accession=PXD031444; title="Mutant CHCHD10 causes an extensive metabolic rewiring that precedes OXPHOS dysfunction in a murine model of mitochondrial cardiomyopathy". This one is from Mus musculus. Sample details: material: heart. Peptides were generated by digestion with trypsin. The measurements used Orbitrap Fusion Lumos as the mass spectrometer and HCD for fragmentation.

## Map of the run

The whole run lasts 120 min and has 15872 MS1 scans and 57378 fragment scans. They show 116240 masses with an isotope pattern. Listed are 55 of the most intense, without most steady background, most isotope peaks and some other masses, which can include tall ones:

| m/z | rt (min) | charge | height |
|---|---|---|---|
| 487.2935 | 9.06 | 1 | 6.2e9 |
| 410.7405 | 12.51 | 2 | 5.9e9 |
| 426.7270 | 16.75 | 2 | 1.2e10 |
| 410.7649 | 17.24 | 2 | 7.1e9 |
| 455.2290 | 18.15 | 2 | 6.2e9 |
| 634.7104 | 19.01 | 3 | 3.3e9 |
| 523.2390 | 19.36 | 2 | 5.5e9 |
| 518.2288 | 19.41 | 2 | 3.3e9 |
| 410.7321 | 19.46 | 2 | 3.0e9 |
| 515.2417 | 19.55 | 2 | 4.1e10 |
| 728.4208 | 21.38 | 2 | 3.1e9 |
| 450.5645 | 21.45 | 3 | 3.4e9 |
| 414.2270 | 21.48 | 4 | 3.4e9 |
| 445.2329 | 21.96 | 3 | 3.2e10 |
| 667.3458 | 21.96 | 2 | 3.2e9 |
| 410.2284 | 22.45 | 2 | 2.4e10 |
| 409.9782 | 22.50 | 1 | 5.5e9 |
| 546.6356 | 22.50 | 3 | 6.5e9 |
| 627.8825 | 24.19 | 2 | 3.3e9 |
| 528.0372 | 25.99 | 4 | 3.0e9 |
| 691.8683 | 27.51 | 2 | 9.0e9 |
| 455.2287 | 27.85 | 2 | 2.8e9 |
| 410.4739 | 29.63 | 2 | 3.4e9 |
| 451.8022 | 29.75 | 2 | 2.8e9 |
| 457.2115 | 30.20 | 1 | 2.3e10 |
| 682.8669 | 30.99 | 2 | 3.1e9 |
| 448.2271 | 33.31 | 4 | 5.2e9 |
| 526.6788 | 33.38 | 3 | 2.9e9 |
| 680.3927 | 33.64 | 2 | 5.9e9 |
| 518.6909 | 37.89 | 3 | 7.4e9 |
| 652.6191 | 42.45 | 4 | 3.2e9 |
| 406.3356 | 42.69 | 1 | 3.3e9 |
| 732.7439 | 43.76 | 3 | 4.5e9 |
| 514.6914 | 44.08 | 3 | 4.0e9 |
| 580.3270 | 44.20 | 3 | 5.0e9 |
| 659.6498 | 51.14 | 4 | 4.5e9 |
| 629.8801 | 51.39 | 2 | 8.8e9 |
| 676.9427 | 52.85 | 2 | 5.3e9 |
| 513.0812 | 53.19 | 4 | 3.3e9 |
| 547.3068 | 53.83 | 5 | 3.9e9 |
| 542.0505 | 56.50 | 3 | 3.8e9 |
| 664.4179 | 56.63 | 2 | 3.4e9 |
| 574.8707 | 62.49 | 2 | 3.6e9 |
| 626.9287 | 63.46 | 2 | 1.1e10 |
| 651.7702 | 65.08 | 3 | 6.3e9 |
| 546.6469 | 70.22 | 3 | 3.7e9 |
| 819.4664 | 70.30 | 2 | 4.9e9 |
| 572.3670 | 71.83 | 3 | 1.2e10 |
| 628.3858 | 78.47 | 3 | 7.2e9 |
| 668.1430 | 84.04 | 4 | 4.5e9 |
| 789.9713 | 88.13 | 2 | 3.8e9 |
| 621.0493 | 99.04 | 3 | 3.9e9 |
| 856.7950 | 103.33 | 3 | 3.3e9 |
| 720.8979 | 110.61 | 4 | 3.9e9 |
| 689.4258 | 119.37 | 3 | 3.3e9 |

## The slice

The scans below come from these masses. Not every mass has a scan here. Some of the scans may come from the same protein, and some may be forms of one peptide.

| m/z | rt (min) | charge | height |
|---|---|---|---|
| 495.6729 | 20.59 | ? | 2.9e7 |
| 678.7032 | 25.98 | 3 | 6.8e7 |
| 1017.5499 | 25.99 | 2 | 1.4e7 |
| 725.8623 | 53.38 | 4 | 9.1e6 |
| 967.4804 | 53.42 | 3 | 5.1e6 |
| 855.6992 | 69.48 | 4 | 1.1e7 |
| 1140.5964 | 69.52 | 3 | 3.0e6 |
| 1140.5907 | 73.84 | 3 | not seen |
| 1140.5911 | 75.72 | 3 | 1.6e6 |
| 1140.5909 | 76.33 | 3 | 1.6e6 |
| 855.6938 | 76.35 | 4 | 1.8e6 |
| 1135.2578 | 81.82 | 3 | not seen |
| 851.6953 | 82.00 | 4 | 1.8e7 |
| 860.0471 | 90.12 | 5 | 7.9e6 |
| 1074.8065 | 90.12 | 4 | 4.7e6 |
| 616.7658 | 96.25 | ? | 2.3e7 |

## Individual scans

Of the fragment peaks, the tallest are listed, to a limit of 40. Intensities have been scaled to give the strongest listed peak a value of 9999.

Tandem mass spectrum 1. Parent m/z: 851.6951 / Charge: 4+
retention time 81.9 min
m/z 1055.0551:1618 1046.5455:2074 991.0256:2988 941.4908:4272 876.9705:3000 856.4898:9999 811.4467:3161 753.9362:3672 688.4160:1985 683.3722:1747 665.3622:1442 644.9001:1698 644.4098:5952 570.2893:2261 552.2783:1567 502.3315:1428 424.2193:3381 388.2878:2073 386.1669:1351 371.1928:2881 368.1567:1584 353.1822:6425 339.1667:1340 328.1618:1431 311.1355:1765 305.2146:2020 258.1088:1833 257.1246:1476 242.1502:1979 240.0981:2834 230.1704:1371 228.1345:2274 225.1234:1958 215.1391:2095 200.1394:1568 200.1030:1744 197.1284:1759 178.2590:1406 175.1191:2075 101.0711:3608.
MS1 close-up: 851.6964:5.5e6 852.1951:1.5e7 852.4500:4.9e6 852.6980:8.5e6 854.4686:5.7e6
Fragment assignments: 101.07 -> imm. Q, 175.12 -> y1, 200.10 -> int(QA), 200.14 -> int(QV-CO), 215.14 -> a2, 225.12 -> b2-H2O, 228.13 -> int(QV), 240.10 -> int(QE-H2O), 242.15 -> int(LQ), 257.12 -> int(QQ), 258.11 -> int(QE), 305.21 -> tag ion, 328.16 -> int(QAQ), 353.18 -> b3-H2O, 368.16 -> int(QEQ-H2O), 371.19 -> b3, 386.17 -> int(QEQ), 424.22 -> b4-H2O, 552.28 -> b5-H2O, 570.29 -> b5, 644.41 -> y6, 644.90 -> y9++, 665.36 -> b6-H2O, 683.37 -> b6, 688.42 -> y10++, 753.94 -> y11++, 856.49 -> y8, 876.97 -> y13++, 941.49 -> y14++, 991.03 -> y15++, 1046.55 -> y16-NH3++, 1055.06 -> y16++
Best hit: ELQAQLQEQQVQVEMDMSK[TMTpro]PDLTAALR
Conf.: 99%

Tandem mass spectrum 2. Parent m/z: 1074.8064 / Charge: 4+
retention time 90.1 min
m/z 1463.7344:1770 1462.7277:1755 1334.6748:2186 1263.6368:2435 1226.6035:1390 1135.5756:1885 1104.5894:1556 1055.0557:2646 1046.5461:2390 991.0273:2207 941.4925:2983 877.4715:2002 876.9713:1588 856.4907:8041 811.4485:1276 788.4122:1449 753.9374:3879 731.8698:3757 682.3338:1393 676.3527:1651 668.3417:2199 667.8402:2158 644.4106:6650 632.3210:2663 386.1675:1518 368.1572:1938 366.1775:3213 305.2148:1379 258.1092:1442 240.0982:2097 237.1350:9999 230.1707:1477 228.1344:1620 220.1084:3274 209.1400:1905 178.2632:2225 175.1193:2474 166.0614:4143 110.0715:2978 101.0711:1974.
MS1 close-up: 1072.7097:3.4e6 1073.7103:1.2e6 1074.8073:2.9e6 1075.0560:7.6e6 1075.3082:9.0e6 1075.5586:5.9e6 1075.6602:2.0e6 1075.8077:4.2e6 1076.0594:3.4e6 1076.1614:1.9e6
Relative to scan 1, this peptide measures about 892.45 Da heavier. The peaks in common include scan 1's y1, y6, y8, y11++, y13++, y14++, y15++ and y16++. Shifted by that mass: scan 1's b3 to 1263.64 (b10 here), b5 to 1462.73 (b12 here).
Fragment assignments: 101.07 -> imm. Q, 110.07 -> imm. H, 175.12 -> y1, 209.14 -> a2, 228.13 -> int(QV), 237.14 -> b2, 240.10 -> int(QE-H2O), 258.11 -> int(QE), 305.21 -> tag ion, 366.18 -> b3, 368.16 -> int(QEQ-H2O), 386.17 -> int(QEQ), 632.32 -> b10++, 644.41 -> y6, 667.84 -> b11++, 668.34 -> b11++ M+1, 731.87 -> b12++, 753.94 -> y11++, 788.41 -> b13++, 811.45 -> y12++, 856.49 -> y8, 876.97 -> y13++, 877.47 -> y13++ M+1, 941.49 -> y14++, 991.03 -> y15++, 1046.55 -> y16-NH3++, 1055.06 -> y16++, 1104.59 -> y17++, 1135.58 -> b9, 1263.64 -> b10, 1334.67 -> b11, 1462.73 -> b12, 1463.73 -> b12 M+1
Best hit: VHEEEIRELQAQLQEQQVQVEMDMSK[TMTpro]PDLTAALR
Conf.: 99%

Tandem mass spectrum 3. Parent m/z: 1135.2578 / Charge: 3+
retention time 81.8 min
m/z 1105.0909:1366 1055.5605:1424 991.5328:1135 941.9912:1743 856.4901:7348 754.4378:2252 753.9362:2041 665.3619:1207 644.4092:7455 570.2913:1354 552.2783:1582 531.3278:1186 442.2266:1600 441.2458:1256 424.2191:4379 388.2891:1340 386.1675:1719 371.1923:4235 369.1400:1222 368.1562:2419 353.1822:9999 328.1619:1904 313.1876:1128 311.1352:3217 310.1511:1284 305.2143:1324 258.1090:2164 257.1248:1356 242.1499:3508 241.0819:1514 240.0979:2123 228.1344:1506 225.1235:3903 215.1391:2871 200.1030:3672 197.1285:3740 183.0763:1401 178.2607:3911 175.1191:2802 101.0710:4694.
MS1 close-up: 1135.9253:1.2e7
The same neutral mass as scan 1, at another charge and at about the same time. Recurring here: scan 1's b3, b5, y1, y6, y8 and y11++.
Fragment assignments: 101.07 -> imm. Q, 175.12 -> y1, 200.10 -> int(QA), 215.14 -> a2, 225.12 -> b2-H2O, 228.13 -> int(QV), 240.10 -> int(QE-H2O), 242.15 -> int(LQ), 257.12 -> int(QQ), 258.11 -> int(QE), 305.21 -> tag ion, 313.19 -> int(LQA), 328.16 -> int(QAQ), 353.18 -> b3-H2O, 368.16 -> int(QEQ-H2O), 371.19 -> b3, 386.17 -> int(QEQ), 424.22 -> b4-H2O, 441.25 -> int(LQAQ), 442.23 -> b4, 531.33 -> y5, 552.28 -> b5-H2O, 570.29 -> b5, 644.41 -> y6, 665.36 -> b6-H2O, 753.94 -> y11++, 754.44 -> y11++ M+1, 856.49 -> y8
Best hit: ELQAQLQEQQVQVEMDMSK[TMTpro]PDLTAALR
Conf.: 90%

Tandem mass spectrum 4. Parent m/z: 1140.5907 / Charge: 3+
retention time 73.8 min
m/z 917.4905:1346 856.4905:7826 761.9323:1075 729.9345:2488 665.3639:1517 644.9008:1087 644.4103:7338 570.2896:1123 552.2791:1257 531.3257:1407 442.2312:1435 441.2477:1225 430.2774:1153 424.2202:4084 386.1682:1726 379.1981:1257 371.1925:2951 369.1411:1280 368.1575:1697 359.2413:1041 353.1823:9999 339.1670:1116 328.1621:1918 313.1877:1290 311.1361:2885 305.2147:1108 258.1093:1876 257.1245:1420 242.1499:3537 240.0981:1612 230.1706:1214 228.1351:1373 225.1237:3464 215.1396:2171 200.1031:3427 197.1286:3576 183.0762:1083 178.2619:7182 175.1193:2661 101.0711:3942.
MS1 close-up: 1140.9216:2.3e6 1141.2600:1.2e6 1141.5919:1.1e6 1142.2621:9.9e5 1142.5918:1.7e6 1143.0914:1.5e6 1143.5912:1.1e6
Relative to scan 3, the neutral mass is about 16.00 Da heavier. Recurring here: scan 3's b3, b4, b5, y1, y5, y6 and y8. Shifted by that mass, divided by the ion's charge: that scan's y11++ to 761.93.
Fragment assignments: 101.07 -> imm. Q, 175.12 -> y1, 200.10 -> int(QA), 215.14 -> a2, 225.12 -> b2-H2O, 228.14 -> int(QV), 240.10 -> int(QE-H2O), 242.15 -> int(LQ), 257.12 -> int(QQ), 258.11 -> int(QE), 305.21 -> tag ion, 313.19 -> int(LQA), 328.16 -> int(QAQ), 353.18 -> b3-H2O, 359.24 -> y3, 368.16 -> int(QEQ-H2O), 371.19 -> b3, 386.17 -> int(QEQ), 424.22 -> b4-H2O, 430.28 -> y4, 441.25 -> int(LQAQ), 442.23 -> b4, 531.33 -> y5, 552.28 -> b5-H2O, 570.29 -> b5, 644.41 -> y6, 644.90 -> y9++, 665.36 -> b6-H2O, 729.93 -> y11-CH4SO++, 761.93 -> y11++, 856.49 -> y8
Best hit: ELQAQLQEQQVQVEMDM[Oxidation]SK[TMTpro]PDLTAALR
Conf.: 75%
Could also be: ELQAQLQEQQVQVEM[Oxidation]DMSK[TMTpro]PDLTAALR (15%)
The doubt is over which residue is modified.

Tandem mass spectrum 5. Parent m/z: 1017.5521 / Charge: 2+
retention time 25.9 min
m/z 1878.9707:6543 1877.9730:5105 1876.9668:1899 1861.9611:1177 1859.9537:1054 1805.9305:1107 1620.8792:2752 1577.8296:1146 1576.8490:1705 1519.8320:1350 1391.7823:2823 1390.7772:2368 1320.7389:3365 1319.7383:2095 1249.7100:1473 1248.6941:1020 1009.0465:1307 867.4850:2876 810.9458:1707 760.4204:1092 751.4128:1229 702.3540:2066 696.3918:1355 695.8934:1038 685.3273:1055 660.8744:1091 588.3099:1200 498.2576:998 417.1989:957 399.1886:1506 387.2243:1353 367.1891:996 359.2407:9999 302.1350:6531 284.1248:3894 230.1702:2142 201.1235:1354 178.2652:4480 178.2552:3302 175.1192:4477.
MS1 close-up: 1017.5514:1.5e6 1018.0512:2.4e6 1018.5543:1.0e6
Fragment assignments: 175.12 -> y1, 284.12 -> b3-H2O, 302.14 -> b3, 359.24 -> y3, 417.20 -> int(SDLT), 498.26 -> b5-H2O, 588.31 -> y5, 685.33 -> y6-NH3, 695.89 -> y10++, 696.39 -> y10++ M+1, 702.35 -> y6, 751.41 -> y11-NH3++, 1248.69 -> y8, 1319.74 -> y9, 1320.74 -> y9 M+1, 1390.78 -> y10, 1391.78 -> y10 M+1
Best hit: VSDLTQAANK[TMTpro]NNDALR
Conf.: 99%

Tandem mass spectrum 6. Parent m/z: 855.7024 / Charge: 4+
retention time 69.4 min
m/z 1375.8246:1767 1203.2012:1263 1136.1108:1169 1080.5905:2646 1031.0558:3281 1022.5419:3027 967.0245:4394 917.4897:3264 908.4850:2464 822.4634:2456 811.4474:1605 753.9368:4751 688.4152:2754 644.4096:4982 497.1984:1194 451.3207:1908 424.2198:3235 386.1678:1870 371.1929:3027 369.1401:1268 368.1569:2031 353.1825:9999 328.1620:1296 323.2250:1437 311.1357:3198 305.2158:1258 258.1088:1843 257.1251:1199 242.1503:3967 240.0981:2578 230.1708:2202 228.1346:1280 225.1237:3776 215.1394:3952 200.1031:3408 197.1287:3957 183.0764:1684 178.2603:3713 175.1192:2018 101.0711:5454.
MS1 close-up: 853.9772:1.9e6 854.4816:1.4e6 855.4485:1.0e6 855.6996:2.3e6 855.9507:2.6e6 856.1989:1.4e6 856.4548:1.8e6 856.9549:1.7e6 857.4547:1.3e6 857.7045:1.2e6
Against scan 3, the neutral mass is about 16.03 Da heavier. The peaks in common include scan 3's b3, y1, y6 and y11++.
Fragment assignments: 101.07 -> imm. Q, 175.12 -> y1, 215.14 -> a2, 225.12 -> b2-H2O, 305.22 -> tag ion, 328.16 -> int(QAQ), 353.18 -> b3-H2O, 368.16 -> int(QEQ-H2O), 371.19 -> b3, 386.17 -> int(QEQ), 424.22 -> b4-H2O, 644.41 -> y6, 688.42 -> y10++, 753.94 -> y11++, 811.45 -> y12++, 1375.82 -> y10
Best hit: ELQAQLQEQQVQVEM[Oxidation]DMSK[TMTpro]PDLTAALR
Conf.: 60%

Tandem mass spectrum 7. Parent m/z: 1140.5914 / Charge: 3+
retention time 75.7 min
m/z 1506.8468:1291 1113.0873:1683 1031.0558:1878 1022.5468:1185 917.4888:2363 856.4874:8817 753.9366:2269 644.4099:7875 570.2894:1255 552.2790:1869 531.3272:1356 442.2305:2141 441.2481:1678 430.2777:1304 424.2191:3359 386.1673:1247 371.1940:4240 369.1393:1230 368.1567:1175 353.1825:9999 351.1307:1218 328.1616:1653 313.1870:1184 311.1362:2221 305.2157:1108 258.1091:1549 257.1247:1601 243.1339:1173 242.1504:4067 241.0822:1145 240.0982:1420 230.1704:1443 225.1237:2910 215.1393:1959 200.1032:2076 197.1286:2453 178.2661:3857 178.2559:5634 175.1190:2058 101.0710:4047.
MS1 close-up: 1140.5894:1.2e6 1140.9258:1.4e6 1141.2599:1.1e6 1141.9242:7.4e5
Compared with scan 3, this peptide measures about 16.00 Da heavier. Recurring here: that scan's b3, b4, b5, y1, y5, y6, y8 and y11++.
Fragment assignments: 101.07 -> imm. Q, 175.12 -> y1, 200.10 -> int(QA), 215.14 -> a2, 225.12 -> b2-H2O, 240.10 -> int(QE-H2O), 242.15 -> int(LQ), 243.13 -> b2, 257.12 -> int(QQ), 258.11 -> int(QE), 305.22 -> tag ion, 313.19 -> int(LQA), 328.16 -> int(QAQ), 353.18 -> b3-H2O, 368.16 -> int(QEQ-H2O), 371.19 -> b3, 386.17 -> int(QEQ), 424.22 -> b4-H2O, 430.28 -> y4, 441.25 -> int(LQAQ), 442.23 -> b4, 531.33 -> y5, 552.28 -> b5-H2O, 570.29 -> b5, 644.41 -> y6, 753.94 -> y11++, 856.49 -> y8
Best hit: ELQAQLQEQQVQVEM[Oxidation]DMSK[TMTpro]PDLTAALR
Conf.: 90%

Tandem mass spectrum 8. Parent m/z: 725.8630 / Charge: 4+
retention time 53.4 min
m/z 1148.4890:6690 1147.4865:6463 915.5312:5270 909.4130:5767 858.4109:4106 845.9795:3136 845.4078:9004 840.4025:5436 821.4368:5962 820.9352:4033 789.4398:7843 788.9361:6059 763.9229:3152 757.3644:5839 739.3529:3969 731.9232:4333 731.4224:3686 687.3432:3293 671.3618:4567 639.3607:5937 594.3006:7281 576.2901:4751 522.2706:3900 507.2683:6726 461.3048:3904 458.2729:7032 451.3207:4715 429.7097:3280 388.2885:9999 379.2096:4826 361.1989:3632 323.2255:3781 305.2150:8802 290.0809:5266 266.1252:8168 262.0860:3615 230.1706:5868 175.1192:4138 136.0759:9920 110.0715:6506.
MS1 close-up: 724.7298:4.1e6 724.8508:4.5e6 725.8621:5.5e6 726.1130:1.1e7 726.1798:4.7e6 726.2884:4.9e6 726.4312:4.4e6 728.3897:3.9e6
Fragment assignments: 110.07 -> imm. H, 136.08 -> imm. Y, 175.12 -> y1, 262.09 -> int(TC[Carbamidomethyl]), 266.13 -> b2, 290.08 -> int(C[Carbamidomethyl]E), 305.22 -> tag ion, 361.20 -> b3-H2O, 379.21 -> b3, 429.71 -> b7++, 458.27 -> y4-CH4SO, 507.27 -> b4, 522.27 -> y4, 576.29 -> b5-H2O, 594.30 -> b5, 639.36 -> y9-CH4SO++, 671.36 -> y9++, 687.34 -> y6-CH4SO, 739.35 -> b6-H2O, 757.36 -> b6, 788.94 -> y12-CH4SO++, 789.44 -> y12-CH4SO++ M+1, 820.94 -> y12++, 821.44 -> y12++ M+1, 840.40 -> b7-H2O, 845.41 -> y8-CH4SO, 858.41 -> b7, 909.41 -> y8, 1147.49 -> b9, 1148.49 -> b9 M+1
Best hit: HQIQSYTC[Carbamidomethyl]EIDALK[TMTpro]GTNDSLM[Oxidation]R
Conf.: 99%

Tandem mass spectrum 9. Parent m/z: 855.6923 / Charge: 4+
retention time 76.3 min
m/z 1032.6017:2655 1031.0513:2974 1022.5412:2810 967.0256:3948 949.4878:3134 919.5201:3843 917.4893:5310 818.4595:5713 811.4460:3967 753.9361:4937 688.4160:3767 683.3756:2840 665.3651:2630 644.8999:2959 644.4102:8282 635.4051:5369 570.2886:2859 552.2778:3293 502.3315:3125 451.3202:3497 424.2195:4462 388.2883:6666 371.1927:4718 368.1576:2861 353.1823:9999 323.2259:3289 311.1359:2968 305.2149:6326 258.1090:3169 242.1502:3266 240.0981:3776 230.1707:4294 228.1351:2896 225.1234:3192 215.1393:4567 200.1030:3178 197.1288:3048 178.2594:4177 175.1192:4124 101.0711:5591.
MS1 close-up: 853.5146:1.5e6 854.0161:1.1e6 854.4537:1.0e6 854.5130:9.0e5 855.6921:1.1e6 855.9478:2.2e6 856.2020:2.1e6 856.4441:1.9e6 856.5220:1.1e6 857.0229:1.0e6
Same neutral mass as scan 7, at another charge. Shared peaks include that scan's b3, b5, y1, y6 and y11++.
Fragment assignments: 101.07 -> imm. Q, 175.12 -> y1, 200.10 -> int(QA), 215.14 -> a2, 225.12 -> b2-H2O, 228.14 -> int(QV), 240.10 -> int(QE-H2O), 242.15 -> int(LQ), 258.11 -> int(QE), 305.21 -> tag ion, 353.18 -> b3-H2O, 371.19 -> b3, 424.22 -> b4-H2O, 552.28 -> b5-H2O, 570.29 -> b5, 644.41 -> y6, 644.90 -> y9++, 665.37 -> b6-H2O, 683.38 -> b6, 688.42 -> y10++, 753.94 -> y11++, 917.49 -> y14-CH4SO++, 949.49 -> y14++
Best hit: ELQAQLQEQQVQVEM[Oxidation]DMSK[TMTpro]PDLTAALR
Conf.: 85%

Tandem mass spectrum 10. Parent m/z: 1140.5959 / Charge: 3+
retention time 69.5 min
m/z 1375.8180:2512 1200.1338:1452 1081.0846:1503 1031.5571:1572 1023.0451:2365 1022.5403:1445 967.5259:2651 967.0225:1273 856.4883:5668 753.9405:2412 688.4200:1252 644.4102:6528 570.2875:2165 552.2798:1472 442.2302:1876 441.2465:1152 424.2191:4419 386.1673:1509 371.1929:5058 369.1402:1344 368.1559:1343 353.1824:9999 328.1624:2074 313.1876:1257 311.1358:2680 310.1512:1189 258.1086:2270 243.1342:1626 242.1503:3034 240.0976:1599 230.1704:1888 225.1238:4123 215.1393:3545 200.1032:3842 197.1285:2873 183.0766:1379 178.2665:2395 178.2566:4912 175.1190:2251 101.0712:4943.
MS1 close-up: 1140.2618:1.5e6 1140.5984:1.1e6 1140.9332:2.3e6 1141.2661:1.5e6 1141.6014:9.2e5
Same precursor as scan 7, but 6 min earlier. Shared peaks include scan 7's b2, b3, b4, b5, y1, y6, y8 and y11++.
Fragment assignments: 101.07 -> imm. Q, 175.12 -> y1, 200.10 -> int(QA), 215.14 -> a2, 225.12 -> b2-H2O, 240.10 -> int(QE-H2O), 242.15 -> int(LQ), 243.13 -> b2, 258.11 -> int(QE), 313.19 -> int(LQA), 328.16 -> int(QAQ), 353.18 -> b3-H2O, 368.16 -> int(QEQ-H2O), 371.19 -> b3, 386.17 -> int(QEQ), 424.22 -> b4-H2O, 441.25 -> int(LQAQ), 442.23 -> b4, 552.28 -> b5-H2O, 570.29 -> b5, 644.41 -> y6, 688.42 -> y10++, 753.94 -> y11++, 856.49 -> y8, 1375.82 -> y10
Best hit: ELQAQLQEQQVQVEM[Oxidation]DMSK[TMTpro]PDLTAALR
Conf.: 80%
Could also be: ELQAQLQEQQVQVEMDM[Oxidation]SK[TMTpro]PDLTAALR (10%)
The doubt is over which residue is modified.

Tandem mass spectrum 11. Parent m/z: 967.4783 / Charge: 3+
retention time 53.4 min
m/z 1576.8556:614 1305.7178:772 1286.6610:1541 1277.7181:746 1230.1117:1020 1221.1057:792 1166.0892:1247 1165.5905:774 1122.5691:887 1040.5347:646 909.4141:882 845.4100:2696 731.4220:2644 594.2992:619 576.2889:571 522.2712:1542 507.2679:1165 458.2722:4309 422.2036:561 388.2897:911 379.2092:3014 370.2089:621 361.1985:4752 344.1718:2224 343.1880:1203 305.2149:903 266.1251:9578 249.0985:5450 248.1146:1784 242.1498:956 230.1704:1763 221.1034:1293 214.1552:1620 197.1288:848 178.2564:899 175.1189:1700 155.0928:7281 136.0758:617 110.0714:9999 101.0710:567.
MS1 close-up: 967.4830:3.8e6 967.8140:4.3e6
The same neutral mass as scan 8, in a different charge state and at about the same time. Shared peaks include scan 8's b2, b3, b4, b5, y1, y4 and y8.
Fragment assignments: 101.07 -> imm. Q, 110.07 -> imm. H, 136.08 -> imm. Y, 175.12 -> y1, 214.16 -> int(QI-CO), 242.15 -> int(QI), 248.11 -> b2-H2O, 249.10 -> b2-NH3, 266.13 -> b2, 305.21 -> tag ion, 361.20 -> b3-H2O, 370.21 -> int(QIQ), 379.21 -> b3, 458.27 -> y4-CH4SO, 507.27 -> b4, 522.27 -> y4, 576.29 -> b5-H2O, 594.30 -> b5, 845.41 -> y8-CH4SO, 909.41 -> y8, 1277.72 -> y9-CH4SO, 1576.86 -> y12-CH4SO
Best hit: HQIQSYTC[Carbamidomethyl]EIDALK[TMTpro]GTNDSLM[Oxidation]R
Conf.: 90%

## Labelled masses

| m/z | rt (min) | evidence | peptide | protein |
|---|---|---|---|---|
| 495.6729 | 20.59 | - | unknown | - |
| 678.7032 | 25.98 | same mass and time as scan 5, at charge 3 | VSDLTQAANK[TMTpro]NNDALR | Des |
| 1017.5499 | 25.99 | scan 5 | VSDLTQAANK[TMTpro]NNDALR | Des |
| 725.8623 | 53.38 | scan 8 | HQIQSYTC[Carbamidomethyl]EIDALK[TMTpro]GTNDSLM[Oxidation]R | Des |
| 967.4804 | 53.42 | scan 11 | HQIQSYTC[Carbamidomethyl]EIDALK[TMTpro]GTNDSLM[Oxidation]R | Des |
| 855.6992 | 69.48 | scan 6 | ELQAQLQEQQVQVEM[Oxidation]DMSK[TMTpro]PDLTAALR (uncertain) | Des, if the peptide is right |
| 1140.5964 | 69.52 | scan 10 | ELQAQLQEQQVQVEM[Oxidation]DMSK[TMTpro]PDLTAALR (site uncertain) | Des |
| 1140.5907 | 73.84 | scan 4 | ELQAQLQEQQVQVEMDM[Oxidation]SK[TMTpro]PDLTAALR (site uncertain) | Des |
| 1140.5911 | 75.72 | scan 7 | ELQAQLQEQQVQVEM[Oxidation]DMSK[TMTpro]PDLTAALR | Des |
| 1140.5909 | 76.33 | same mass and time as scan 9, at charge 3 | ELQAQLQEQQVQVEM[Oxidation]DMSK[TMTpro]PDLTAALR | Des |
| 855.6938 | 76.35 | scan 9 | ELQAQLQEQQVQVEM[Oxidation]DMSK[TMTpro]PDLTAALR | Des |
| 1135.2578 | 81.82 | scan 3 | ELQAQLQEQQVQVEMDMSK[TMTpro]PDLTAALR | Des |
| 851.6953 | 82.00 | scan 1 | ELQAQLQEQQVQVEMDMSK[TMTpro]PDLTAALR | Des |
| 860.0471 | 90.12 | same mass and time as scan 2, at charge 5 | VHEEEIRELQAQLQEQQVQVEMDMSK[TMTpro]PDLTAALR | Des |
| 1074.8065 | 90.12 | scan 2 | VHEEEIRELQAQLQEQQVQVEMDMSK[TMTpro]PDLTAALR | Des |
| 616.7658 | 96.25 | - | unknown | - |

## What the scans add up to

- Scans 1, 2, 3, 4, 5, 7, 8, 9, 10 and 11: 4 peptides of Desmin (Des, P31001). These scans cover residues 241-274, 299-314 and 325-346 of its 469 residues. Scan 6 may belong here too.